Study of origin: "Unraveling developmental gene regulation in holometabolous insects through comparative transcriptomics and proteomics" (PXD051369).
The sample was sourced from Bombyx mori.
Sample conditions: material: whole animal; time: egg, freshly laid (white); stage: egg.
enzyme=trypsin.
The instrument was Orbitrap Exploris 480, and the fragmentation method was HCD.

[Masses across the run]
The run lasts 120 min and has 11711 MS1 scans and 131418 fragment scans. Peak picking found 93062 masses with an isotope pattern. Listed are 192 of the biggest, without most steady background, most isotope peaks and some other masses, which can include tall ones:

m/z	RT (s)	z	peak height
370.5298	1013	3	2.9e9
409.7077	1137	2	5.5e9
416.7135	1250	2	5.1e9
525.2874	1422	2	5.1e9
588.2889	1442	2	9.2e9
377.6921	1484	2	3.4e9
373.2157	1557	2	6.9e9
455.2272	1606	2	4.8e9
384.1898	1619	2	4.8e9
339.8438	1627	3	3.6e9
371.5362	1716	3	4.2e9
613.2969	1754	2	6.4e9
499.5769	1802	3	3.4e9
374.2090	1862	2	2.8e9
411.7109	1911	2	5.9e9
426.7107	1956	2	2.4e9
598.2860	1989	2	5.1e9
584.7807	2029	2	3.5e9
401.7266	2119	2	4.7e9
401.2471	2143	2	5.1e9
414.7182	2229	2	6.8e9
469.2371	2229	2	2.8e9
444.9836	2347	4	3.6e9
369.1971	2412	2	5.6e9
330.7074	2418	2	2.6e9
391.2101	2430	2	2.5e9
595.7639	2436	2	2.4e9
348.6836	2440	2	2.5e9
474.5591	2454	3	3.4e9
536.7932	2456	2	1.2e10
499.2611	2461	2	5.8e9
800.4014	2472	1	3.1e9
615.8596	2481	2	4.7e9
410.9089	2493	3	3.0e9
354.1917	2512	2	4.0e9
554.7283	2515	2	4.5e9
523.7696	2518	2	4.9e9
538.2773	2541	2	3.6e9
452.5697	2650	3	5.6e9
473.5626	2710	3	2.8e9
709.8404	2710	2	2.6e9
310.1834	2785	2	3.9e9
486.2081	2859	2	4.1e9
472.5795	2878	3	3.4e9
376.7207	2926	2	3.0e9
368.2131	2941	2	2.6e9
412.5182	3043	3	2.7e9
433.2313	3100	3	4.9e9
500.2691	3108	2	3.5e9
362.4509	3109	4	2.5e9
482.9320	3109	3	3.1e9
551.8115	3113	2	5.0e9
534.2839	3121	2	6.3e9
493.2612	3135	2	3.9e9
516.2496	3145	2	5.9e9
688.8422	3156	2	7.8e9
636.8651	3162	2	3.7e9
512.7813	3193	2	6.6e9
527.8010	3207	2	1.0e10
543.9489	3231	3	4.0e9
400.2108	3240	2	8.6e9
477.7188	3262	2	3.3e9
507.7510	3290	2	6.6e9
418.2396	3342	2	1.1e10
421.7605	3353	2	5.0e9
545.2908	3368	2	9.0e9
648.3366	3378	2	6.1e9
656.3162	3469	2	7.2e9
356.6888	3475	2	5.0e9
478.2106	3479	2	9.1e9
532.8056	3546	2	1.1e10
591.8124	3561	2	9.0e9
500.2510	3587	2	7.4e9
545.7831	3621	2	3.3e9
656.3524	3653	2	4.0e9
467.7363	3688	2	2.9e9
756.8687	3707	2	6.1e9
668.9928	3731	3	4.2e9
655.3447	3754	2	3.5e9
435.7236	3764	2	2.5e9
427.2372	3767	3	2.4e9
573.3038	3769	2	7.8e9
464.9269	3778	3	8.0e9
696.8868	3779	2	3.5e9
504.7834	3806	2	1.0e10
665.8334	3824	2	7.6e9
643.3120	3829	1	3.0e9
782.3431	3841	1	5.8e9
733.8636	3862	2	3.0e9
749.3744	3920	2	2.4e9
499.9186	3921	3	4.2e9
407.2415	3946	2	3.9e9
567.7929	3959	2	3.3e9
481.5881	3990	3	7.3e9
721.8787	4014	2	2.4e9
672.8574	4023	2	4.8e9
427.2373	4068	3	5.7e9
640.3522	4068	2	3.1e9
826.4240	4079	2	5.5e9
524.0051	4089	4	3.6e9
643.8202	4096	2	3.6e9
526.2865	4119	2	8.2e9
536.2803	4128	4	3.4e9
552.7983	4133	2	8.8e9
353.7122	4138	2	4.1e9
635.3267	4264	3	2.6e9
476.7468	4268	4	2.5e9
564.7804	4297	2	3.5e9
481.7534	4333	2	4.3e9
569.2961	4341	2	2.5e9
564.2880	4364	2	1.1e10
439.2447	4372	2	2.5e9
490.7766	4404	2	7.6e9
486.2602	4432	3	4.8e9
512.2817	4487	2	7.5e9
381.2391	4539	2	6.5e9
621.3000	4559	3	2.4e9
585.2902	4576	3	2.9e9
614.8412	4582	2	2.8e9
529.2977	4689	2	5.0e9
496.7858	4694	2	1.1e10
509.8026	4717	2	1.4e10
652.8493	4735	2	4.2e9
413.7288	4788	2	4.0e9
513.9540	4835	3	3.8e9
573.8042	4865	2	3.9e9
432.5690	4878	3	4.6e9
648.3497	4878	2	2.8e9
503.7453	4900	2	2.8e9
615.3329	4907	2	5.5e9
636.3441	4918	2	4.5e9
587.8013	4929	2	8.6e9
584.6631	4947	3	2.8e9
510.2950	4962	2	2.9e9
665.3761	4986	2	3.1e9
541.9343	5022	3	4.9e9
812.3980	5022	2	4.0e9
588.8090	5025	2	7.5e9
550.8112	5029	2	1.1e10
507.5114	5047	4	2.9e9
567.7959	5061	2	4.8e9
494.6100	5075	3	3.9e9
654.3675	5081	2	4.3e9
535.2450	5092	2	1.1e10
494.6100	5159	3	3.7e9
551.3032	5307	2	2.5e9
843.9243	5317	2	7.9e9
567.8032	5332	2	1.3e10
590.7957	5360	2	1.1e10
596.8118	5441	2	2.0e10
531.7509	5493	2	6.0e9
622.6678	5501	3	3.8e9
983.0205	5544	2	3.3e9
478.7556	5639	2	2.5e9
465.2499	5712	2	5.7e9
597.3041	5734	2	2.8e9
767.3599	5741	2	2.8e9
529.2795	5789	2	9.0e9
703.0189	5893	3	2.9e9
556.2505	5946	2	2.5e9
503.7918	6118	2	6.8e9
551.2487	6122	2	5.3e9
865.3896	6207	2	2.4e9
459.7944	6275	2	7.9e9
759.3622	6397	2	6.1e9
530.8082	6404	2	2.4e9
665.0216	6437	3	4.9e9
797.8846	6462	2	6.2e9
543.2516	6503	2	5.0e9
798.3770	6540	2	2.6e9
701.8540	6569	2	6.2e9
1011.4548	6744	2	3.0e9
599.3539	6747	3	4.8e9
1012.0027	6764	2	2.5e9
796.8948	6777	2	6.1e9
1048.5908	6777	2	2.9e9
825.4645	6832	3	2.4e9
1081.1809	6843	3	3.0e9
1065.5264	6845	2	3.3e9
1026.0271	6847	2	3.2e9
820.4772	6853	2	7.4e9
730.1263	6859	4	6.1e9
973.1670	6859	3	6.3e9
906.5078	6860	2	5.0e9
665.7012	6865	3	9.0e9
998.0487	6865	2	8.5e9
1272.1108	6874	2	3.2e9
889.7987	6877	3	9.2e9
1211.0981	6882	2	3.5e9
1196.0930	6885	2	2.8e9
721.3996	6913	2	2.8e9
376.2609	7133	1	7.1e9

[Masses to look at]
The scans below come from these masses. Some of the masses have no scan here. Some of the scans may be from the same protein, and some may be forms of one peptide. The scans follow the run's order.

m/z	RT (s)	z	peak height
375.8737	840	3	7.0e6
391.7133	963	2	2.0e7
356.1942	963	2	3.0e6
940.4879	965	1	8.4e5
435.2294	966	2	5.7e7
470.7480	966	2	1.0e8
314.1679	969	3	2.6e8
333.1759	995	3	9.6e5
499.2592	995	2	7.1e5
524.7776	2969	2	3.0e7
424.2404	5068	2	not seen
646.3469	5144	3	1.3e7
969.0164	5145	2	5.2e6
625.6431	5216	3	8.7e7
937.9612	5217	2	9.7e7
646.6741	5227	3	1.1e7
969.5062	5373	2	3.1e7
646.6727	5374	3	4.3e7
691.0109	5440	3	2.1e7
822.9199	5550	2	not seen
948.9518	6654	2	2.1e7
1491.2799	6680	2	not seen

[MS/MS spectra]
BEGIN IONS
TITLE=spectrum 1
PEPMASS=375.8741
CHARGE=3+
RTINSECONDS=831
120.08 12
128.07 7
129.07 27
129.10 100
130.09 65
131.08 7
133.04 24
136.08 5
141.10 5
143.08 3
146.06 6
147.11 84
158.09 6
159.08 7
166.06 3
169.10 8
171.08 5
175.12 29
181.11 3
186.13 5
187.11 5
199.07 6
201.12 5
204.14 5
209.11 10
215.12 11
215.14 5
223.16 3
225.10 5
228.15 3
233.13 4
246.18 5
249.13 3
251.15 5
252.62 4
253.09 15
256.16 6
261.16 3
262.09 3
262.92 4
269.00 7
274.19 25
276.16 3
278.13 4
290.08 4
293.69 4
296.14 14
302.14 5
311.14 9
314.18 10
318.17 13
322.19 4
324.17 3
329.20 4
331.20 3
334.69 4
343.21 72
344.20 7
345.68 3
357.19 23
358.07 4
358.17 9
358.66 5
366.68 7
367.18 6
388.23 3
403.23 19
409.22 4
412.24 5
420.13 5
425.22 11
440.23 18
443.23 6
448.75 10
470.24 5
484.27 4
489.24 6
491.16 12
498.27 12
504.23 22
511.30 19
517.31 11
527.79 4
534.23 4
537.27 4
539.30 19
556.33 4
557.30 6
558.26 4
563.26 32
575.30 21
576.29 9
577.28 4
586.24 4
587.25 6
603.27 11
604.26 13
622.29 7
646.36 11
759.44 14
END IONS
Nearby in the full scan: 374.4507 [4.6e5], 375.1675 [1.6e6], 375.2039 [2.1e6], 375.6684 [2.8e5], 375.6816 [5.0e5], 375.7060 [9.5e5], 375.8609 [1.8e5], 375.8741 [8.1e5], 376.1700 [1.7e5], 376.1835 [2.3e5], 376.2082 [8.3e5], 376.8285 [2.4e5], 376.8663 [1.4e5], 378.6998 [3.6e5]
Annotated peaks: 147.11 [y(1) +K] | 517.31 [y(5)] | 646.36 [y(6) +E] | 759.44 [y(7) +L] | 448.75 [y(8)++ +H] | 484.27 [y(9)++ +A] | 527.79 [y(10)++ +S] | 159.08 [b(2) +AS] | 367.18 [b(4) +AH] | 129.10 [y(1)-H2O] | 130.09 [y(1)-NH3] | 131.08 [a(2)]
Rank 1: ASAHLEGGAK[+57.0215]K, probability 0.70
Source protein: Glyceraldehyde-3-phosphate dehydrogenase (BmGAPDH, Q1EPM0), if the peptide is right

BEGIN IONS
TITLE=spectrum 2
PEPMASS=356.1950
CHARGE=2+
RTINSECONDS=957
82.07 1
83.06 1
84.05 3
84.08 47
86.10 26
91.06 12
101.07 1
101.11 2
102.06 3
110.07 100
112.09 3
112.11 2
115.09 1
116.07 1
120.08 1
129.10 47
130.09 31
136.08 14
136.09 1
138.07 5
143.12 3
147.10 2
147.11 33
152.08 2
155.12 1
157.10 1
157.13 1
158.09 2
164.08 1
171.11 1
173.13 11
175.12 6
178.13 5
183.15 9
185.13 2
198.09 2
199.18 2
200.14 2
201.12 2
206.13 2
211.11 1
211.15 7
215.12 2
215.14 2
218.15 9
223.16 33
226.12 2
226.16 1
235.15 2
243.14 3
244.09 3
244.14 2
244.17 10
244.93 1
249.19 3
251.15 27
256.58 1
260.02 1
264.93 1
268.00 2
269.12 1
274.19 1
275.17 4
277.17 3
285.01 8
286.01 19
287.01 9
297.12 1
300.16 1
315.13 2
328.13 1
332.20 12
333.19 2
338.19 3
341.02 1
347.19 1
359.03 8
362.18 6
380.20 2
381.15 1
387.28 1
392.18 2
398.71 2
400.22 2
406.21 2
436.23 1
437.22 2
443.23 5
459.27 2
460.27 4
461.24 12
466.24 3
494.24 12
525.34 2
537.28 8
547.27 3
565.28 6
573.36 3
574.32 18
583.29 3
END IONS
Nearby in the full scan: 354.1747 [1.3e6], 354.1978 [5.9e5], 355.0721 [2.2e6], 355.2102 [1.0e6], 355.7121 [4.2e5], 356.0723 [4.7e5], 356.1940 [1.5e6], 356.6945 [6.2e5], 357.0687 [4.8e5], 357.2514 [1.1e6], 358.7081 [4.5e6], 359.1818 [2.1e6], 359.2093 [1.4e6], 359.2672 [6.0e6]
Annotated peaks: 147.11 [y(1) +K] | 218.15 [y(2) +A] | 275.17 [y(3) +G] | 332.20 [y(4) +G] | 461.24 [y(5) +E] | 574.32 [y(6) +L] | 251.15 [b(2) +HL] | 380.20 [b(3) +E] | 437.22 [b(4) +G] | 494.24 [b(5) +G] | 565.28 [b(6) +A] | 129.10 [y(1)-H2O] | 130.09 [y(1)-NH3] | 200.14 [y(2)-H2O] | 201.12 [y(2)-NH3] | 443.23 [y(5)-H2O] | 362.18 [b(3)-H2O] | 223.16 [a(2)] | 466.24 [a(5)] | 537.28 [a(6)] | 347.19 [p-H2O++] | 215.14 [int(LE-CO)] | 243.14 [int(LE)] | 244.09 [int(EGG)] | 300.16 [int(LEG)] | 315.13 [int(EGGA)] | 84.05 [Imm-E-H2O] | 84.08 [Imm-K-NH3] | 86.10 [Imm-L/I] | 101.11 [Imm-K] | 102.06 [Imm-E] | 110.07 [Imm-H]
Rank 1: HLEGGAK, probability 0.99
Source protein: Glyceraldehyde-3-phosphate dehydrogenase (BmGAPDH, Q1EPM0)

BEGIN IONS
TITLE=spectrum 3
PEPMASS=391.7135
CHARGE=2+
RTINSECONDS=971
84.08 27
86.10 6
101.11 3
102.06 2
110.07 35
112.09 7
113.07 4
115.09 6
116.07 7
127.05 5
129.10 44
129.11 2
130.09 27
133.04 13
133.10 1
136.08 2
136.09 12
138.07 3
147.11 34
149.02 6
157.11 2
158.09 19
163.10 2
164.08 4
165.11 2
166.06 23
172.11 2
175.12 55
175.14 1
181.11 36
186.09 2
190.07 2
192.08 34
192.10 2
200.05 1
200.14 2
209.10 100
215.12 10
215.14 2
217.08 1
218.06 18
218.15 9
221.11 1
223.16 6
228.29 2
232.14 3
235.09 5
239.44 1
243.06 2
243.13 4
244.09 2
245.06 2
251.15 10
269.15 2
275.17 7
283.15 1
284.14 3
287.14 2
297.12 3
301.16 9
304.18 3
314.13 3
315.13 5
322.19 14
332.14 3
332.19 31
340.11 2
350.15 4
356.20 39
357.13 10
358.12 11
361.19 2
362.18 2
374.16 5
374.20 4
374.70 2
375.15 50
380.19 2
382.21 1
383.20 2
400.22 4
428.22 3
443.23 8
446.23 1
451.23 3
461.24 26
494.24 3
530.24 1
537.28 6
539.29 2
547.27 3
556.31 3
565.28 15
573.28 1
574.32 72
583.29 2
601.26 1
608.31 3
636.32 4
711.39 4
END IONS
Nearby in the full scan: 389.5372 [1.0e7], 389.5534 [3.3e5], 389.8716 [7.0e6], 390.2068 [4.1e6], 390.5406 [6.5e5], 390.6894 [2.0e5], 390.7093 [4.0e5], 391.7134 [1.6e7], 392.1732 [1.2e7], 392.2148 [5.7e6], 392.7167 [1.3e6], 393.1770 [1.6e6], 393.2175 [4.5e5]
Relative to scan 2, this peptide measures about 71.04 Da heavier. The two peak together, so the shorter may have broken off the longer in the ion source. Recurring here: that scan's y(1), y(2), y(3), y(4), y(5) and y(6). Shifted by that mass: scan 2's b(2) to 322.19 (b(3) here), b(3) to 451.23 (b(4) here), b(5) to 565.28 (b(6) here), b(6) to 636.32 (b(7) here).
Annotated peaks: 147.11 [y(1) +K] | 218.15 [y(2) +A] | 275.17 [y(3) +G] | 332.19 [y(4) +G] | 461.24 [y(5) +E] | 574.32 [y(6) +L] | 711.39 [y(7) +H] | 356.20 [y(7)++] | 209.10 [b(2) +AH] | 322.19 [b(3) +L] | 451.23 [b(4) +E] | 565.28 [b(6) +GG] | 636.32 [b(7) +A] | 129.10 [y(1)-H2O] | 130.09 [y(1)-NH3] | 200.14 [y(2)-H2O] | 443.23 [y(5)-H2O] | 556.31 [y(6)-H2O] | 304.18 [b(3)-H2O] | 547.27 [b(6)-H2O] | 181.11 [a(2)] | 383.20 [p-NH3++] | 186.09 [int(GGA)] | 215.14 [int(LE-CO)] | 223.16 [int(HL-CO)] | 243.13 [int(LE)] | 244.09 [int(EGG)] | 251.15 [int(HL)] | 315.13 [int(EGGA)] | 362.18 [int(HLE-H2O)] | 380.19 [int(HLE)] | 84.08 [Imm-K-NH3] | 86.10 [Imm-L/I] | 101.11 [Imm-K] | 102.06 [Imm-E] | 110.07 [Imm-H]
Rank 1: AHLEGGAK, probability 0.99
Source protein: Glyceraldehyde-3-phosphate dehydrogenase (BmGAPDH, Q1EPM0)

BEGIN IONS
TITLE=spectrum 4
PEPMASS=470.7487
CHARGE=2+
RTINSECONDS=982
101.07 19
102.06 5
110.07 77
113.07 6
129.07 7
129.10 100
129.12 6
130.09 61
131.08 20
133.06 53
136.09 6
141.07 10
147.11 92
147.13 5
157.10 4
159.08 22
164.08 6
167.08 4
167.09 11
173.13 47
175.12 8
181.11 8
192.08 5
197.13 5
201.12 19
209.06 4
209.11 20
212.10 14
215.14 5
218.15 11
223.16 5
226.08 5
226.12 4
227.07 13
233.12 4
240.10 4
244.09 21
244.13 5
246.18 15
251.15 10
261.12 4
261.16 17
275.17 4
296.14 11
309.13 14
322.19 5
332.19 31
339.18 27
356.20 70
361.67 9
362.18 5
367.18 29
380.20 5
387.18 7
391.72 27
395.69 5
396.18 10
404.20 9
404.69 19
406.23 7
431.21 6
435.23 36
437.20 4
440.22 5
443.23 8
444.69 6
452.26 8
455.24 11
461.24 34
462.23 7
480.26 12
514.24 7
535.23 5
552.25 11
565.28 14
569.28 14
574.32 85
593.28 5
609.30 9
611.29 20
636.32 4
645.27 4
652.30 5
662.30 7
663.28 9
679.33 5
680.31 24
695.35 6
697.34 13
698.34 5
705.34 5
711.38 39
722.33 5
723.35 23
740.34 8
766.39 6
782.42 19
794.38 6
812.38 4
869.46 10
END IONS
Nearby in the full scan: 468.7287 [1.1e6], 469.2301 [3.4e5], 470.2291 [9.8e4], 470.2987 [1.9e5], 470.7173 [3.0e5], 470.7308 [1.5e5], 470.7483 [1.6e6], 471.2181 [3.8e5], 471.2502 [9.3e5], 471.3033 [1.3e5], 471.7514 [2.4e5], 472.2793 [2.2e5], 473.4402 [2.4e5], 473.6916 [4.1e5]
Relative to scan 3, the neutral mass is about 158.07 Da heavier. Recurring here: that scan's y(1), y(2), y(3), y(4), y(5), y(6), y(7) and y(7)++. Shifted by that mass: scan 3's b(2) to 367.18 (b(4) here), b(3) to 480.26 (b(5) here), b(4) to 609.30 (b(6) here), b(6) to 723.35 (b(8) here), b(7) to 794.38 (b(9) here).
Annotated peaks: 147.11 [y(1) +K] | 218.15 [y(2) +A] | 275.17 [y(3) +G] | 332.19 [y(4) +G] | 461.24 [y(5) +E] | 574.32 [y(6) +L] | 711.38 [y(7) +H] | 356.20 [y(7)++] | 782.42 [y(8) +A] | 391.72 [y(8)++] | 869.46 [y(9) +S] | 435.23 [y(9)++] | 159.08 [b(2) +AS] | 367.18 [b(4) +AH] | 480.26 [b(5) +L] | 609.30 [b(6) +E] | 723.35 [b(8) +GG] | 362.18 [b(8)++] | 794.38 [b(9) +A] | 129.10 [y(1)-H2O] | 130.09 [y(1)-NH3] | 201.12 [y(2)-NH3] | 443.23 [y(5)-H2O] | 141.07 [b(2)-H2O] | 212.10 [b(3)-H2O] | 705.34 [b(8)-H2O] | 131.08 [a(2)] | 339.18 [a(4)] | 452.26 [a(5)] | 695.35 [a(8)] | 766.39 [a(9)] | 462.23 [p-NH3++] | 101.07 [int(GA-CO)] | 129.07 [int(GA)] | 181.11 [int(AH-CO)] | 209.11 [int(AH)] | 223.16 [int(HL-CO)] | 226.08 [int(EGG-H2O)] | 244.09 [int(EGG)] | 251.15 [int(HL)] | 296.14 [int(SAH)] | 322.19 [int(AHL)] | 380.20 [int(HLE)] | 102.06 [Imm-E] | 110.07 [Imm-H]
Rank 1: ASAHLEGGAK, probability 0.99
Source protein: Glyceraldehyde-3-phosphate dehydrogenase (BmGAPDH, Q1EPM0)

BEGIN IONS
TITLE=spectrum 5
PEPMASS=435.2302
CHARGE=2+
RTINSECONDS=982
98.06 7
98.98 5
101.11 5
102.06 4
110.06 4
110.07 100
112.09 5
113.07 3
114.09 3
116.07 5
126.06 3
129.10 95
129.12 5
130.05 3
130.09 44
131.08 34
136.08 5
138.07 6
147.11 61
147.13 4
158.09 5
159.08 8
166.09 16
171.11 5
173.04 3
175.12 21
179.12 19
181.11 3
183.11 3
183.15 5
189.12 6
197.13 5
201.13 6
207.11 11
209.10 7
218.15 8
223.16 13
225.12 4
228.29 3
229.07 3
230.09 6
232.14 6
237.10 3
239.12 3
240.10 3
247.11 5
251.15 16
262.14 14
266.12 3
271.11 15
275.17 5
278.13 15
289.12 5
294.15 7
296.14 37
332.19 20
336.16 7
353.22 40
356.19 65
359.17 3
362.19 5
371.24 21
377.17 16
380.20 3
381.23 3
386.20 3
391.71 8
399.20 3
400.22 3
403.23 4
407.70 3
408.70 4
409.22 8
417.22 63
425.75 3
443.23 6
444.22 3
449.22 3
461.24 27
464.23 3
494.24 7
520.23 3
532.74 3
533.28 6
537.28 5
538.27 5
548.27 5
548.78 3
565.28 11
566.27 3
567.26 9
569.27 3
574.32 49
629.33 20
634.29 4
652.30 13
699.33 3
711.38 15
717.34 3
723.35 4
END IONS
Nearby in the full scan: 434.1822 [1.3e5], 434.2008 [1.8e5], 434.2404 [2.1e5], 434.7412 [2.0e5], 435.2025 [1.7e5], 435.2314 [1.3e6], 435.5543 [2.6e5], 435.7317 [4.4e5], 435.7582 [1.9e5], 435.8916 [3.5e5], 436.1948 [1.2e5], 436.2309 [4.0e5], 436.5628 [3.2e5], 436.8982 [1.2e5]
Relative to scan 4, the neutral mass is about 71.04 Da lighter. The two peak together, so the shorter may have broken off the longer in the ion source. Recurring here: that scan's y(2), y(3), y(4), y(5), y(6), y(7), y(7)++ and y(8)++. Shifted by that mass: scan 4's b(4) to 296.14 (b(3) here), b(5) to 409.22 (b(4) here), b(8) to 652.30 (b(7) here), b(9) to 723.35 (b(8) here).
Annotated peaks: 147.11 [y(1) +K] | 218.15 [y(2) +A] | 275.17 [y(3) +G] | 332.19 [y(4) +G] | 461.24 [y(5) +E] | 574.32 [y(6) +L] | 711.38 [y(7) +H] | 356.19 [y(7)++] | 391.71 [y(8)++ +A] | 159.08 [b(2) +SA] | 296.14 [b(3) +H] | 409.22 [b(4) +L] | 652.30 [b(7) +EGG] | 723.35 [b(8) +A] | 129.10 [y(1)-H2O] | 130.09 [y(1)-NH3] | 201.13 [y(2)-NH3] | 443.23 [y(5)-H2O] | 278.13 [b(3)-H2O] | 634.29 [b(7)-H2O] | 131.08 [a(2)] | 209.10 [int(AH)] | 223.16 [int(HL-CO)] | 251.15 [int(HL)] | 362.19 [int(HLE-H2O)] | 380.20 [int(HLE)] | 101.11 [Imm-K] | 102.06 [Imm-E] | 110.07 [Imm-H]
Rank 1: SAHLEGGAK, probability 0.99
Source protein: Glyceraldehyde-3-phosphate dehydrogenase (BmGAPDH, Q1EPM0)

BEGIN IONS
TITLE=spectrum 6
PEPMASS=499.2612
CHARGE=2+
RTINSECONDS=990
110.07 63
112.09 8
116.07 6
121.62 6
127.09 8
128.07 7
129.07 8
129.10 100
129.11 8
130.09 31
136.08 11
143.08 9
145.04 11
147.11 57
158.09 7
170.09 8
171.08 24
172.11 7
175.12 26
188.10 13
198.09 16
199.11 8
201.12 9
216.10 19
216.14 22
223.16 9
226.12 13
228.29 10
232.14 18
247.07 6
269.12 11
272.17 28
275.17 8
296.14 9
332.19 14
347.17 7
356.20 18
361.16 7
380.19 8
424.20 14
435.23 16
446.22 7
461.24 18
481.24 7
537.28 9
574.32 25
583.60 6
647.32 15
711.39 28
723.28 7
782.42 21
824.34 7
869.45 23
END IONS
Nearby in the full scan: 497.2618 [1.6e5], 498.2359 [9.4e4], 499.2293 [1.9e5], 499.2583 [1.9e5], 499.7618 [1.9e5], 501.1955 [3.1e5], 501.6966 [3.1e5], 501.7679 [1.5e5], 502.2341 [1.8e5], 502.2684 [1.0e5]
Relative to scan 4, this peptide measures about 57.02 Da heavier. Recurring here: scan 4's y(4), y(5), y(6), y(7), y(7)++, y(8), y(9) and y(9)++. Moved by the same mass: scan 4's b(2) to 216.10, b(4) to 424.20, b(5) to 537.28.
Annotated peaks: 147.11 [y(1) +K] | 275.17 [y(3) +GA] | 332.19 [y(4) +G] | 461.24 [y(5) +E] | 574.32 [y(6) +L] | 711.39 [y(7) +H] | 356.20 [y(7)++] | 782.42 [y(8) +A] | 869.45 [y(9) +S] | 435.23 [y(9)++] | 129.07 [b(1) +[+57.0215]-A] | 216.10 [b(2) +S] | 424.20 [b(4) +AH] | 537.28 [b(5) +L] | 129.10 [y(1)-H2O] | 130.09 [y(1)-NH3] | 201.12 [y(2)-NH3] | 198.09 [b(2)-H2O] | 269.12 [b(3)-H2O] | 188.10 [a(2)] | 380.19 [int(HLE)] | 110.07 [Imm-H]
Rank 1: [+57.0215]-ASAHLEGGAK, probability 0.90
Source protein: Glyceraldehyde-3-phosphate dehydrogenase (BmGAPDH, Q1EPM0)

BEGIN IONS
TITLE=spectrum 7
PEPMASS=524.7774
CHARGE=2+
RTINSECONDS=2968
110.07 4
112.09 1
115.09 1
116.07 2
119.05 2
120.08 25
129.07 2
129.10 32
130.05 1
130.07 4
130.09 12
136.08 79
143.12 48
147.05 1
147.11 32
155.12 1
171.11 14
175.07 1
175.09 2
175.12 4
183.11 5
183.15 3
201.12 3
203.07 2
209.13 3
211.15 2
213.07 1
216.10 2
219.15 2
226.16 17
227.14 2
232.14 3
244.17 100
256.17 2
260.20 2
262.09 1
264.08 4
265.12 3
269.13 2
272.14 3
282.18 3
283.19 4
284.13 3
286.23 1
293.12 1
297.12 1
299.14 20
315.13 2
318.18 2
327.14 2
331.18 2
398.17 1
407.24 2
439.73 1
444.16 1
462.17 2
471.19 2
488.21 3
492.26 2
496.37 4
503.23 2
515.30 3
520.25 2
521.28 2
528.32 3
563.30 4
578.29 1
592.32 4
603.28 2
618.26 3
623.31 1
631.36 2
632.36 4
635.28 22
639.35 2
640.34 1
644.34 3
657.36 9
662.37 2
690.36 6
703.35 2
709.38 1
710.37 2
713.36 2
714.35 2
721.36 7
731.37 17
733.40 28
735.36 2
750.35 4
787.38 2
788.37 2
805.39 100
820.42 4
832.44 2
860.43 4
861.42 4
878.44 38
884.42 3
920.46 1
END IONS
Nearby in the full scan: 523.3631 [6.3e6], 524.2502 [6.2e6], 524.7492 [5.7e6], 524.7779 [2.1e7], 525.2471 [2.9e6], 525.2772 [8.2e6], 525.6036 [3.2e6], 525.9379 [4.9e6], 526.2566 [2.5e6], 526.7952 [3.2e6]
Annotated peaks: 147.11 [y(1) +K] | 244.17 [y(2) +P] | 515.30 [y(4) +RD] | 644.34 [y(5) +E] | 731.37 [y(6) +S] | 878.44 [y(7) +F] | 439.73 [y(7)++] | 171.11 [b(2) +AV] | 318.18 [b(3) +F] | 690.36 [b(6) +SER] | 805.39 [b(7) +D] | 129.10 [y(1)-H2O] | 130.09 [y(1)-NH3] | 226.16 [y(2)-H2O] | 713.36 [y(6)-H2O] | 714.35 [y(6)-NH3] | 860.43 [y(7)-H2O] | 861.42 [y(7)-NH3] | 787.38 [b(7)-H2O] | 788.37 [b(7)-NH3] | 884.42 [b(8)-H2O] | 143.12 [a(2)] | 662.37 [a(6)] | 272.14 [int(RD)] | 488.21 [int(SERD)] | 520.25 [int(FSER)] | 112.09 [Imm-R-NH3] | 120.08 [Imm-F]
Rank 1: AVFSERDPK, probability 0.99
Source protein: Glyceraldehyde-3-phosphate dehydrogenase (BmGAPDH, Q1EPM0)

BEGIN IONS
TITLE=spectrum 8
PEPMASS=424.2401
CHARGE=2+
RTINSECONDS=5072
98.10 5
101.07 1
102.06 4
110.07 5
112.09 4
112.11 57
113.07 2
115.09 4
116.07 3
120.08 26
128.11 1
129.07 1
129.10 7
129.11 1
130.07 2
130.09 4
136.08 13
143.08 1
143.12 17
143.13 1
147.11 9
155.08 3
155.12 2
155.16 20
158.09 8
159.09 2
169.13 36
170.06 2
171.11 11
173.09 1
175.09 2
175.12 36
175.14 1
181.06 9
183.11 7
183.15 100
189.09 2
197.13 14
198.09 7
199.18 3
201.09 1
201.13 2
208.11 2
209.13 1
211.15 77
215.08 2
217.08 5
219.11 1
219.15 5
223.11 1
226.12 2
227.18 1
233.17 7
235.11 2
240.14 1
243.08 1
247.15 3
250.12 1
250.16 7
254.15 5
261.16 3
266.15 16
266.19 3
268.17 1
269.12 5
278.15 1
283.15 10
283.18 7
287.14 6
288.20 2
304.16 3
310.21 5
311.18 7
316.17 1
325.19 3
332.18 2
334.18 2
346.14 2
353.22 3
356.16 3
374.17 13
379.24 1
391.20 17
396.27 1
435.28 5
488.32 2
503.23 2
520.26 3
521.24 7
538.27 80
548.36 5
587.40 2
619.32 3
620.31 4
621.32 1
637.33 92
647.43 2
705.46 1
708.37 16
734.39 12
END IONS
Annotated peaks: 175.12 [y(1) +R] | 304.16 [y(2) +E] | 391.20 [y(3) +S] | 538.27 [y(4) +F] | 637.33 [y(5) +V] | 708.37 [y(6) +A] | 211.15 [b(2) +[+26.0157]-IA] | 310.21 [b(3) +V] | 158.09 [y(1)-NH3] | 287.14 [y(2)-NH3] | 374.17 [y(3)-NH3] | 520.26 [y(4)-H2O] | 521.24 [y(4)-NH3] | 619.32 [y(5)-H2O] | 620.31 [y(5)-NH3] | 112.11 [a(1)] | 183.15 [a(2)] | 143.12 [int(AV-CO)] | 171.11 [int(AV)] | 219.15 [int(VF-CO)] | 235.11 [int(FS)] | 247.15 [int(VF)] | 316.17 [int(VFS-H2O)] | 334.18 [int(VFS)] | 102.06 [Imm-E] | 112.09 [Imm-R-NH3] | 120.08 [Imm-F] | 129.11 [Imm-R]
Rank 1: [+26.0157]-IAVFSER, probability 0.85
Source protein: Glyceraldehyde-3-phosphate dehydrogenase (BmGAPDH, Q1EPM0)

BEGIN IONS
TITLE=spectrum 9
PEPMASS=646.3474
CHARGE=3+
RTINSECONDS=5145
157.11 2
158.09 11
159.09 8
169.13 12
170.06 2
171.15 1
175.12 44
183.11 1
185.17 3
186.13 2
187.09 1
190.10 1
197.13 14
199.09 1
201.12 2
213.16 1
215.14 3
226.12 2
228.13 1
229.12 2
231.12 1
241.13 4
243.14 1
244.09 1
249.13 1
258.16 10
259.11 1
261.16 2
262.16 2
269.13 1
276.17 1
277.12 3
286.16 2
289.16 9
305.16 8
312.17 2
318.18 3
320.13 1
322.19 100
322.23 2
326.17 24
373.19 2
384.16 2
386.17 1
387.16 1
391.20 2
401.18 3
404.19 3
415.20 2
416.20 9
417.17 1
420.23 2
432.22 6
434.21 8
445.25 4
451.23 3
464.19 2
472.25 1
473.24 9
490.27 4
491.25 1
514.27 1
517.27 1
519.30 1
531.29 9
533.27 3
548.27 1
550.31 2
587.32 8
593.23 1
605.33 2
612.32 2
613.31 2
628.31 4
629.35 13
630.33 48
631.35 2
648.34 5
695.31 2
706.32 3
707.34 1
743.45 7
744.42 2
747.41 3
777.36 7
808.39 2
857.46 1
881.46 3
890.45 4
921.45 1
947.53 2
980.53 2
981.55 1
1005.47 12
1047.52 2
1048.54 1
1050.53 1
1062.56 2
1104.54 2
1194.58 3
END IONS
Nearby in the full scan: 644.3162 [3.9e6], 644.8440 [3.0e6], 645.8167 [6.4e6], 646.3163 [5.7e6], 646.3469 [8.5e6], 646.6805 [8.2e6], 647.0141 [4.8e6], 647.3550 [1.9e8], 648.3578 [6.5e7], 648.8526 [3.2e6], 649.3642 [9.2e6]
Annotated peaks: 261.16 [y(2) +NK] | 318.18 [y(3) +G] | 432.22 [y(4) +N] | 531.29 [y(5) +V] | 743.45 [y(7) +LV] | 947.53 [y(9) +GF] | 1062.56 [y(10) +D] | 276.17 [b(2) +FK] | 420.23 [b(4) +GS] | 519.30 [b(5) +V] | 648.34 [b(6) +E] | 747.41 [b(7) +V] | 1047.52 [b(10) +QDG] | 1194.58 [b(11) +F] | 415.20 [y(4)-NH3] | 514.27 [y(5)-NH3] | 258.16 [b(2)-H2O] | 158.09 [b(3)-H2O++] | 630.33 [b(6)-H2O] | 857.46 [b(8)-H2O] | 320.13 [int(DGF)]
Rank 1: FKGSVEVQDGFLVVNGNK, probability 0.99
Source protein: Glyceraldehyde-3-phosphate dehydrogenase (BmGAPDH, Q1EPM0)

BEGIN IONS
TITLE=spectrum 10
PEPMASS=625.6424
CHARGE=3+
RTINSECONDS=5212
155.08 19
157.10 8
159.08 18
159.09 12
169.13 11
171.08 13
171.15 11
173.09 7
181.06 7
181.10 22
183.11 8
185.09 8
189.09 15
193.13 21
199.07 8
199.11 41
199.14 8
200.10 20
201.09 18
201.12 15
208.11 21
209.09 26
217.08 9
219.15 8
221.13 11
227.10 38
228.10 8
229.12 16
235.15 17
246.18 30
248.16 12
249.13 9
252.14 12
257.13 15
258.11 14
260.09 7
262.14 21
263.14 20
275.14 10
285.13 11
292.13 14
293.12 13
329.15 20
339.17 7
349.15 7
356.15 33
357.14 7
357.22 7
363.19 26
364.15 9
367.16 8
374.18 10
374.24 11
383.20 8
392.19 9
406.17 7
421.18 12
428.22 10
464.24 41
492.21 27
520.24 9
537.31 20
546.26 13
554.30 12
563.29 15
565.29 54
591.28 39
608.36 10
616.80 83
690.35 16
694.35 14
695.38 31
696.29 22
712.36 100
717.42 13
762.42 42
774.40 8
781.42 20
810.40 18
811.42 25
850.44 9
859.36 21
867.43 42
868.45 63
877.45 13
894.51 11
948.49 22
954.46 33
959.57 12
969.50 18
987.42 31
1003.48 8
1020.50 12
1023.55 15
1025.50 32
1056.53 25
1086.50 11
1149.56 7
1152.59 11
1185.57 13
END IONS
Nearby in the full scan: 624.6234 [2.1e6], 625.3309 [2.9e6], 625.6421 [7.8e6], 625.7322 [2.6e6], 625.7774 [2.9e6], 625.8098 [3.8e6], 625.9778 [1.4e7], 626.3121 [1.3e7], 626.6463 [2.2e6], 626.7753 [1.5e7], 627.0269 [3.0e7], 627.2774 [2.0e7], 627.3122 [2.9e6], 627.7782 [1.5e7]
Annotated peaks: 262.14 [y(2) +DK] | 363.19 [y(3) +T] | 464.24 [y(4) +T] | 565.29 [y(5) +T] | 712.36 [y(6) +F] | 811.42 [y(7) +V] | 868.45 [y(8) +G] | 969.50 [y(9) +T] | 1056.53 [y(10) +S] | 1185.57 [y(11) +E] | 200.10 [b(3) +AGA] | 329.15 [b(4) +E] | 492.21 [b(5) +Y] | 591.28 [b(6) +V] | 690.35 [b(7) +V] | 173.09 [y(3)-H2O++] | 850.44 [y(8)-H2O] | 563.29 [a(6)] | 258.11 [int(GAE)] | 374.18 [int(EYV-H2O)] | 392.19 [int(EYV)] | 421.18 [int(GAEY)]
Rank 1: AGAEYVVESTGVFTTTDK, probability 0.99
Source protein: Glyceraldehyde-3-phosphate dehydrogenase (BmGAPDH, Q1EPM0)

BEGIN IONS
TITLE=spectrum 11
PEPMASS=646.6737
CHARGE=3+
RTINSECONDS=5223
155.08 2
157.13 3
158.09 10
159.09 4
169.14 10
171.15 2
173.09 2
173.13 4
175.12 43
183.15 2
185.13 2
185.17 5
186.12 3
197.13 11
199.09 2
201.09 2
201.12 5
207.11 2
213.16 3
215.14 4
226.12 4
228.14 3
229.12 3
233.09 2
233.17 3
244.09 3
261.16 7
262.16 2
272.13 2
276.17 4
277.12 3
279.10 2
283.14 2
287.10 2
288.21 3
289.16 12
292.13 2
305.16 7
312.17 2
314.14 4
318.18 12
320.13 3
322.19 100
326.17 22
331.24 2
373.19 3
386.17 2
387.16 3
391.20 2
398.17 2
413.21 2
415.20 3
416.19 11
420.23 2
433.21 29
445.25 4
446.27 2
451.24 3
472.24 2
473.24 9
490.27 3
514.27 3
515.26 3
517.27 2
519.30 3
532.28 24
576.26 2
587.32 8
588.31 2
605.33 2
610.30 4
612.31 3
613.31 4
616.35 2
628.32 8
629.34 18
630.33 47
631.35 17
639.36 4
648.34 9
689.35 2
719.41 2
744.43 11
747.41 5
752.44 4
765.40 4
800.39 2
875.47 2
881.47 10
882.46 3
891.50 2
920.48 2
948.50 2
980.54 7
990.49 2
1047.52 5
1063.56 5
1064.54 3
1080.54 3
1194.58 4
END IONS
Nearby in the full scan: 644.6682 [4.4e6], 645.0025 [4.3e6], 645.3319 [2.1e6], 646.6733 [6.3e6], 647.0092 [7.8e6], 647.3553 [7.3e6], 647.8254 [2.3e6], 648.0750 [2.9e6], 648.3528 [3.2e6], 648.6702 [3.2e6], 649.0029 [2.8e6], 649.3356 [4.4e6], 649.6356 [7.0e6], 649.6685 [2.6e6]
Compared with scan 9, the neutral mass is about 0.98 Da heavier. Recurring here: that scan's b(4), b(5), b(6), b(7), b(10), b(11), y(2) and y(3). Moved by the same mass: scan 9's y(4) to 433.21, y(5) to 532.28, y(7) to 744.43, y(10) to 1063.56.
Annotated peaks: 261.16 [y(2) +NK] | 318.18 [y(3) +G] | 433.21 [y(4) +N[+0.9840]] | 532.28 [y(5) +V] | 631.35 [y(6) +V] | 744.43 [y(7) +L] | 891.50 [y(8) +F] | 1063.56 [y(10) +DG] | 276.17 [b(2) +FK] | 420.23 [b(4) +GS] | 519.30 [b(5) +V] | 648.34 [b(6) +E] | 747.41 [b(7) +V] | 875.47 [b(8) +Q] | 990.49 [b(9) +D] | 1047.52 [b(10) +G] | 1194.58 [b(11) +F] | 415.20 [y(4)-H2O] | 515.26 [y(5)-NH3] | 158.09 [b(3)-H2O++] | 630.33 [b(6)-H2O] | 719.41 [a(7)] | 287.10 [int(N[+0.9840]GN)] | 320.13 [int(DGF)] | 386.17 [int(VN[+0.9840]GN)]
Rank 1: FKGSVEVQDGFLVVN[+0.9840]GNK, probability 0.99
Source protein: Glyceraldehyde-3-phosphate dehydrogenase (BmGAPDH, Q1EPM0)

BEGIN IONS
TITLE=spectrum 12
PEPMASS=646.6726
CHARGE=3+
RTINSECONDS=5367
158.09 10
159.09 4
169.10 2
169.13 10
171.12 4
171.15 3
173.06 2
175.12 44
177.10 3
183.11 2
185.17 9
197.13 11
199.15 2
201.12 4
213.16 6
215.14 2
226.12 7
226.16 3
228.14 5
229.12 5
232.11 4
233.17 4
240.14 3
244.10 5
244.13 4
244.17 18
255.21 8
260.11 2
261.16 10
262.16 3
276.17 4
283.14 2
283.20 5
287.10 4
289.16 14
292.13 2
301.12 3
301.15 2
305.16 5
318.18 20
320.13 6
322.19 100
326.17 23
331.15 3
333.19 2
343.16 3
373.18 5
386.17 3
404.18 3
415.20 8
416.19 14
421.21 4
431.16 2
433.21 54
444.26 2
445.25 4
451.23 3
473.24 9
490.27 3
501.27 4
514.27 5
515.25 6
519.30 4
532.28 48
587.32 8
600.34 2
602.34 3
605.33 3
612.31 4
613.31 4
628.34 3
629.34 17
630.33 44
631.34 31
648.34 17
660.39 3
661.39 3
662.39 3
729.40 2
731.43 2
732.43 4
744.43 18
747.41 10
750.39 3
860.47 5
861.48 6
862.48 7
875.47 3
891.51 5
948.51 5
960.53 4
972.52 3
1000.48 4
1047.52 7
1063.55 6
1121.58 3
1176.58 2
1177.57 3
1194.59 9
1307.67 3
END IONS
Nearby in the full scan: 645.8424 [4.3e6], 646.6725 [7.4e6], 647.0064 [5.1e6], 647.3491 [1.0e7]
Same precursor as scan 11, but 2 min later. Shared peaks include scan 11's y(2), y(3), y(4), y(5), y(6), y(7), y(8) and y(10).
Annotated peaks: 261.16 [y(2) +NK] | 318.18 [y(3) +G] | 433.21 [y(4) +N[+0.9840]] | 532.28 [y(5) +V] | 631.34 [y(6) +V] | 744.43 [y(7) +L] | 891.51 [y(8) +F] | 1063.55 [y(10) +DG] | 276.17 [b(2) +FK] | 519.30 [b(5) +GSV] | 648.34 [b(6) +E] | 747.41 [b(7) +V] | 875.47 [b(8) +Q] | 1047.52 [b(10) +DG] | 1194.59 [b(11) +F] | 1307.67 [b(12) +L] | 244.13 [y(2)-NH3] | 301.15 [y(3)-NH3] | 415.20 [y(4)-H2O] | 515.25 [y(5)-NH3] | 158.09 [b(3)-H2O++] | 630.33 [b(6)-H2O] | 729.40 [b(7)-H2O] | 1176.58 [b(11)-H2O] | 1177.57 [b(11)-NH3] | 287.10 [int(N[+0.9840]GN)] | 301.12 [int(QDG)] | 320.13 [int(DGF)] | 343.16 [int(VQD)] | 373.18 [int(GSVE)] | 386.17 [int(VN[+0.9840]GN)]
Rank 1: FKGSVEVQDGFLVVN[+0.9840]GNK, probability 0.99
Source protein: Glyceraldehyde-3-phosphate dehydrogenase (BmGAPDH, Q1EPM0)

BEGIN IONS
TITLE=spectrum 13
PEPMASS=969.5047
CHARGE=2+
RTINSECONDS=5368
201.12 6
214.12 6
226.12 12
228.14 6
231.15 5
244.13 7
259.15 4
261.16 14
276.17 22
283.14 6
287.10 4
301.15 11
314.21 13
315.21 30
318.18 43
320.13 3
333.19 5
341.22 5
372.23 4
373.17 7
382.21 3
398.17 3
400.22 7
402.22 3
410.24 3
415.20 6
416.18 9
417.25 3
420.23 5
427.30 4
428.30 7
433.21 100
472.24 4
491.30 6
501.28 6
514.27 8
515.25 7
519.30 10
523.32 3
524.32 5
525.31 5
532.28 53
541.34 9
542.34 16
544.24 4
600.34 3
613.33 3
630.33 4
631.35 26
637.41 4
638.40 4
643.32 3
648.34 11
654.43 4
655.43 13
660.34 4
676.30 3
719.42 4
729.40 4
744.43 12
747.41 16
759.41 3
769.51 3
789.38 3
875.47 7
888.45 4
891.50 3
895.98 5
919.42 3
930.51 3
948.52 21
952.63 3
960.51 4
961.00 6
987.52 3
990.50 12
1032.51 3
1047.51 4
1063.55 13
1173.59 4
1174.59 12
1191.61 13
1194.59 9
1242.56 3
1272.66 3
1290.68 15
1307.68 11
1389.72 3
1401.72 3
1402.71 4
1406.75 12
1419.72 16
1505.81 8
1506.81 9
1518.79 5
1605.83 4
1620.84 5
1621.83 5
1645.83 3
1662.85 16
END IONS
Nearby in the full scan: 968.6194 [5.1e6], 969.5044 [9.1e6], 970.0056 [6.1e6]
The same neutral mass as scan 12, at another charge and at about the same time. Shared peaks include that scan's y(2), y(3), y(4), y(5), y(6), y(7), y(8) and y(10).
Annotated peaks: 261.16 [y(2) +NK] | 318.18 [y(3) +G] | 433.21 [y(4) +N[+0.9840]] | 532.28 [y(5) +V] | 631.35 [y(6) +V] | 744.43 [y(7) +L] | 891.50 [y(8) +F] | 948.52 [y(9) +G] | 1063.55 [y(10) +D] | 1191.61 [y(11) +Q] | 1290.68 [y(12) +V] | 1419.72 [y(13) +E] | 1518.79 [y(14) +V] | 1605.83 [y(15) +S] | 1662.85 [y(16) +G] | 895.98 [y(17)++ +K] | 276.17 [b(2) +FK] | 333.19 [b(3) +G] | 420.23 [b(4) +S] | 519.30 [b(5) +V] | 648.34 [b(6) +E] | 747.41 [b(7) +V] | 875.47 [b(8) +Q] | 990.50 [b(9) +D] | 1047.51 [b(10) +G] | 1194.59 [b(11) +F] | 1307.68 [b(12) +L] | 1406.75 [b(13) +V] | 1505.81 [b(14) +V] | 1620.84 [b(15) +N[+0.9840]] | 244.13 [y(2)-NH3] | 301.15 [y(3)-NH3] | 415.20 [y(4)-H2O] | 416.18 [y(4)-NH3] | 515.25 [y(5)-NH3] | 1173.59 [y(11)-H2O] | 1174.59 [y(11)-NH3] | 1272.66 [y(12)-H2O] | 1401.72 [y(13)-H2O] | 1645.83 [y(16)-NH3] | 259.15 [b(2)-NH3] | 402.22 [b(4)-H2O] | 501.28 [b(5)-H2O] | 630.33 [b(6)-H2O] | 729.40 [b(7)-H2O] | 1389.72 [b(13)-NH3] | 491.30 [a(5)] | 719.42 [a(7)] | 960.51 [p-H2O++] | 961.00 [p-NH3++] | 228.14 [int(VQ)] | 287.10 [int(N[+0.9840]GN)] | 320.13 [int(DGF)] | 372.23 [int(KGSV)] | 373.17 [int(GSVE)] | 417.25 [int(GFLV)] | 1402.71 [y(13)-H2O isotope] | 1506.81 [b(14) isotope] | 1621.83 [b(15) isotope]
Rank 1: FKGSVEVQDGFLVVN[+0.9840]GNK, probability 0.99
Source protein: Glyceraldehyde-3-phosphate dehydrogenase (BmGAPDH, Q1EPM0)

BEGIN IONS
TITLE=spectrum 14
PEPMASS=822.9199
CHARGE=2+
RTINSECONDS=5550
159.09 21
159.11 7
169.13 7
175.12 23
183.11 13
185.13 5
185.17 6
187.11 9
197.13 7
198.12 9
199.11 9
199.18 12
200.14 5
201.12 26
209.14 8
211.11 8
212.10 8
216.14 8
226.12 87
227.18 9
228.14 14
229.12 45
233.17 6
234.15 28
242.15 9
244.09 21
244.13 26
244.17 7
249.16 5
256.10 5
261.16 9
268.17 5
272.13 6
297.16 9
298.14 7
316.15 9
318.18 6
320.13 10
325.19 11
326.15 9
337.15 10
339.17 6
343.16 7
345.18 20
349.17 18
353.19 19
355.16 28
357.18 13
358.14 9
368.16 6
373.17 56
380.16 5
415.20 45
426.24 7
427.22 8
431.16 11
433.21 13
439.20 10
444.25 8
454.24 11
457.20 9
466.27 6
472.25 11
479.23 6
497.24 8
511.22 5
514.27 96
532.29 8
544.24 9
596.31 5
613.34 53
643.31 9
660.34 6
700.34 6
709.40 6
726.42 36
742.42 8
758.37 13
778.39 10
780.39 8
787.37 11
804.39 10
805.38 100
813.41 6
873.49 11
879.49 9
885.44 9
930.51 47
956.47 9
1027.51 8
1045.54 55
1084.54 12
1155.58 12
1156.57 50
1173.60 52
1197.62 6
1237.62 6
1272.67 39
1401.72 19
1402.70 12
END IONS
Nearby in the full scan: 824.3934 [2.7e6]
Annotated peaks: 261.16 [y(2) +NK] | 415.20 [y(4) +N[-17.0265]G] | 514.27 [y(5) +V] | 613.34 [y(6) +V] | 726.42 [y(7) +L] | 873.49 [y(8) +F] | 930.51 [y(9) +G] | 1045.54 [y(10) +D] | 1173.60 [y(11) +Q] | 1272.67 [y(12) +V] | 1401.72 [y(13) +E] | 244.13 [b(3) +GSV] | 373.17 [b(4) +E] | 472.25 [b(5) +V] | 497.24 [y(5)-NH3] | 596.31 [y(6)-NH3] | 709.40 [y(7)-NH3] | 1155.58 [y(11)-H2O] | 1156.57 [y(11)-NH3] | 226.12 [b(3)-H2O] | 355.16 [b(4)-H2O] | 454.24 [b(5)-H2O] | 216.14 [a(3)] | 345.18 [a(4)] | 444.25 [a(5)] | 159.11 [int(SV-CO)] | 187.11 [int(SV)] | 200.14 [int(VQ-CO)] | 201.12 [int(VE-CO)] | 211.11 [int(VE-H2O)] | 228.14 [int(VQ)] | 229.12 [int(VE)] | 244.09 [int(QD)] | 298.14 [int(SVE-H2O)] | 316.15 [int(SVE)] | 318.18 [int(GFL)] | 320.13 [int(DGF)] | 339.17 [int(EVQ-H2O)] | 343.16 [int(VQD)] | 353.19 [int(VVN[-17.0265]G)] | 357.18 [int(EVQ)] | 368.16 [int(VN[-17.0265]GN)] | 433.21 [int(DGFL)]
Rank 1: GSVEVQDGFLVVN[-17.0265]GNK, probability 0.75
Source protein: Glyceraldehyde-3-phosphate dehydrogenase (BmGAPDH, Q1EPM0), if the peptide is right

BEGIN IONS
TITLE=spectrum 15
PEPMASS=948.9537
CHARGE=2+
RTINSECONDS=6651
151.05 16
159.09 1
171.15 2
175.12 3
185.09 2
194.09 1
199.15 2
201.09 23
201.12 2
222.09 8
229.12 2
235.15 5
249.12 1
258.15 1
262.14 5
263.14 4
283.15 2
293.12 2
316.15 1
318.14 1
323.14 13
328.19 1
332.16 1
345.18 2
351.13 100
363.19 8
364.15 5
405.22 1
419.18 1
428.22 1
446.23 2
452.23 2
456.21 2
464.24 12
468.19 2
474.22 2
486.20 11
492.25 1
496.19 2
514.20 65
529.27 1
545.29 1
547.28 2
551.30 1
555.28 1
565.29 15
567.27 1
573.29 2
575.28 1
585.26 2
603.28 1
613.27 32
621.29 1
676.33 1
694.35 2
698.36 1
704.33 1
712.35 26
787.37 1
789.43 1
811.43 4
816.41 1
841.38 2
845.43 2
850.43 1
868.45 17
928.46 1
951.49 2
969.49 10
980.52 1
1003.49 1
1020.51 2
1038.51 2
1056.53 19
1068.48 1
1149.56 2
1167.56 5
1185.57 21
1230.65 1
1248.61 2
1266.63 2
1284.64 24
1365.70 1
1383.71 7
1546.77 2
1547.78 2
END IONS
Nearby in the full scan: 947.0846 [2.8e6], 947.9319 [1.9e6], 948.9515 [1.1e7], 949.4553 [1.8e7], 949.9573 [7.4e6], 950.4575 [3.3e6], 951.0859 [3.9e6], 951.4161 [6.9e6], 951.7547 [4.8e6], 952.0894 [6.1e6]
Compared with scan 10, this peptide measures about 21.99 Da heavier. Recurring here: scan 10's y(4), y(5), y(6), y(7), y(8), y(9), y(10) and y(11). Moved by the same mass: scan 10's b(4) to 351.13, b(5) to 514.20, b(6) to 613.27.
Annotated peaks: 262.14 [y(2) +DK] | 363.19 [y(3) +T] | 464.24 [y(4) +T] | 565.29 [y(5) +T] | 712.35 [y(6) +F] | 811.43 [y(7) +V] | 868.45 [y(8) +G] | 969.49 [y(9) +T] | 1056.53 [y(10) +S] | 1185.57 [y(11) +E] | 1284.64 [y(12) +V] | 1383.71 [y(13) +V] | 1546.77 [y(14) +Y] | 351.13 [b(4)] | 514.20 [b(5) +Y] | 613.27 [b(6) +V] | 841.38 [b(8) +VE] | 345.18 [y(3)-H2O] | 446.23 [y(4)-H2O] | 547.28 [y(5)-H2O] | 694.35 [y(6)-H2O] | 850.43 [y(8)-H2O] | 951.49 [y(9)-H2O] | 1038.51 [y(10)-H2O] | 1167.56 [y(11)-H2O] | 1266.63 [y(12)-H2O] | 1365.70 [y(13)-H2O] | 496.19 [b(5)-H2O] | 1068.48 [b(11)-H2O] | 323.14 [a(4)] | 486.20 [a(5)] | 585.26 [a(6)] | 171.15 [int(VV-CO)] | 199.15 [int(VV)] | 229.12 [int(VE)] | 235.15 [int(YV-CO)] | 249.12 [int(FT)] | 258.15 [int(TGV)] | 263.14 [int(YV)] | 316.15 [int(VES)] | 328.19 [int(VVE)] | 405.22 [int(TGVF)] | 419.18 [int(TTTD)] | 1547.78 [y(14) isotope]
Rank 1: AGAEYVVESTGVFTTTDK with a sodium ion in place of a proton (+21.982 Da) (unlocalised), probability 0.90
Source protein: Glyceraldehyde-3-phosphate dehydrogenase (BmGAPDH, Q1EPM0)

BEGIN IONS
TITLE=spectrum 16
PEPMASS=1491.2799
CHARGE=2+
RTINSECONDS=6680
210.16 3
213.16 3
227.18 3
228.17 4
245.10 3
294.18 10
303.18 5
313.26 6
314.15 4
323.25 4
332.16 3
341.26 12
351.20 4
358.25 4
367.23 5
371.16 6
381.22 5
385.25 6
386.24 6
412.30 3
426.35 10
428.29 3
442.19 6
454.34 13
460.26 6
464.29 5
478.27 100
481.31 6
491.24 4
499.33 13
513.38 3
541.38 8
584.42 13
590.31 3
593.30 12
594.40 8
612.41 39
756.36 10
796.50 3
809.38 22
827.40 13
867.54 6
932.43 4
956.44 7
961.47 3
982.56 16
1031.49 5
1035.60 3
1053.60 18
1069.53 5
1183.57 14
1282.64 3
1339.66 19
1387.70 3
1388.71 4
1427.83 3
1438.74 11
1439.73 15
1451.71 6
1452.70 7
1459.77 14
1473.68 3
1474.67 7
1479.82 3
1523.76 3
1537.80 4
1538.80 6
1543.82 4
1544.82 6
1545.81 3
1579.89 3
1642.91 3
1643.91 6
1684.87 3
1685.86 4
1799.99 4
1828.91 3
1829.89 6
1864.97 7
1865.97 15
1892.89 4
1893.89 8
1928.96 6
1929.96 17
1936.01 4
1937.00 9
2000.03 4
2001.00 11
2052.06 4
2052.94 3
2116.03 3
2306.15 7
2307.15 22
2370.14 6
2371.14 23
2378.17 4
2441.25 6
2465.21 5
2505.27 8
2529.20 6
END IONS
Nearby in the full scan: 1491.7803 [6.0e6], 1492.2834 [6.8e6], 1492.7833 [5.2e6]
Annotated peaks: 294.18 [y(2) +FK] | 381.22 [y(3) +S] | 478.27 [y(4) +P] | 593.30 [y(5) +D] | 756.36 [y(6) +Y] | 827.40 [y(7) +A] | 956.44 [y(8) +E] | 1069.53 [y(9) +L] | 1183.57 [y(10) +N] | 1282.64 [y(11) +V] | 1339.66 [y(12) +G] | 1438.74 [y(13) +V] | 1537.80 [y(14) +V] | 1684.87 [y(15) +F] | 1928.96 [y(17) +PM[+15.9949]] | 2370.14 [y(22)] | 228.17 [b(2) +KV] | 341.26 [b(3) +I] | 454.34 [b(4) +I] | 541.38 [b(5) +S] | 612.41 [b(6) +A] | 796.50 [b(8) +PS] | 867.54 [b(9) +A] | 982.56 [b(10) +D] | 1053.60 [b(11) +A] | 1543.82 [b(15)] | 1642.91 [b(16) +V] | 460.26 [y(4)-H2O] | 1864.97 [y(17)-CH4SO] | 1936.01 [y(18)-CH4SO] | 2306.15 [y(22)-CH4SO] | 210.16 [b(2)-H2O] | 323.25 [b(3)-H2O] | 594.40 [b(6)-H2O] | 1035.60 [b(11)-H2O] | 313.26 [a(3)] | 426.35 [a(4)] | 513.38 [a(5)] | 584.42 [a(6)] | 213.16 [int(VI)] | 227.18 [int(II)] | 245.10 [int(PM[+15.9949])] | 314.15 [int(PSF-H2O)] | 332.16 [int(PSF)] | 371.16 [int(PSAD)] | 385.25 [int(IISA)] | 442.19 [int(PSADA)] | 491.24 [int(PM[+15.9949]FV)] | 590.31 [int(PM[+15.9949]FVV)] | 1439.73 [y(13) isotope] | 1538.80 [y(14) isotope] | 1544.82 [b(15) isotope] | 1643.91 [b(16) isotope] | 1685.86 [y(15) isotope] | 1865.97 [y(17)-CH4SO isotope]
Rank 1: KVIISAPSADAPM[+15.9949]FVVGVNLEAYDPSFK, probability 0.98
Source protein: Glyceraldehyde-3-phosphate dehydrogenase (BmGAPDH, Q1EPM0)

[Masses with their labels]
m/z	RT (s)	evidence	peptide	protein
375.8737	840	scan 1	ASAHLEGGAK[+57.0215]K (uncertain)	BmGAPDH, if the peptide is right
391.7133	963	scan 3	AHLEGGAK	BmGAPDH
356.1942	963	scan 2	HLEGGAK	BmGAPDH
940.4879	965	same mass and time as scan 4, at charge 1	ASAHLEGGAK	BmGAPDH
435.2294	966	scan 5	SAHLEGGAK	BmGAPDH
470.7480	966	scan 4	ASAHLEGGAK	BmGAPDH
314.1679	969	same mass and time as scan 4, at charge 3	ASAHLEGGAK	BmGAPDH
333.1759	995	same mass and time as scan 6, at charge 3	[+57.0215]-ASAHLEGGAK	BmGAPDH
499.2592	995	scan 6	[+57.0215]-ASAHLEGGAK	BmGAPDH
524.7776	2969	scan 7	AVFSERDPK	BmGAPDH
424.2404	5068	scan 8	[+26.0157]-IAVFSER	BmGAPDH
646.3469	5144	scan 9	FKGSVEVQDGFLVVNGNK	BmGAPDH
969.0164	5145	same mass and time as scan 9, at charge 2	FKGSVEVQDGFLVVNGNK	BmGAPDH
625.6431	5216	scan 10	AGAEYVVESTGVFTTTDK	BmGAPDH
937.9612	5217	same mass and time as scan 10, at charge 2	AGAEYVVESTGVFTTTDK	BmGAPDH
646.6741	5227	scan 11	FKGSVEVQDGFLVVN[+0.9840]GNK	BmGAPDH
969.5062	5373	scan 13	FKGSVEVQDGFLVVN[+0.9840]GNK	BmGAPDH
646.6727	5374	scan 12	FKGSVEVQDGFLVVN[+0.9840]GNK	BmGAPDH
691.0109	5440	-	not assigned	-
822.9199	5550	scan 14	GSVEVQDGFLVVN[-17.0265]GNK (uncertain)	BmGAPDH, if the peptide is right
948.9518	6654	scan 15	AGAEYVVESTGVFTTTDK, carrying a sodium ion in place of a proton (+21.982 Da) at an undetermined site	BmGAPDH
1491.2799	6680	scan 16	KVIISAPSADAPM[+15.9949]FVVGVNLEAYDPSFK	BmGAPDH

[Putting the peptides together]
- Scans 2, 3, 4, 5, 6, 7, 8, 9, 10, 11, 12, 13, 15 and 16: 9 peptides of Glyceraldehyde-3-phosphate dehydrogenase (BmGAPDH, Q1EPM0). These scans cover residues 53-80 and 87-142 of its 332 residues. Scans 1 and 14 may belong here too.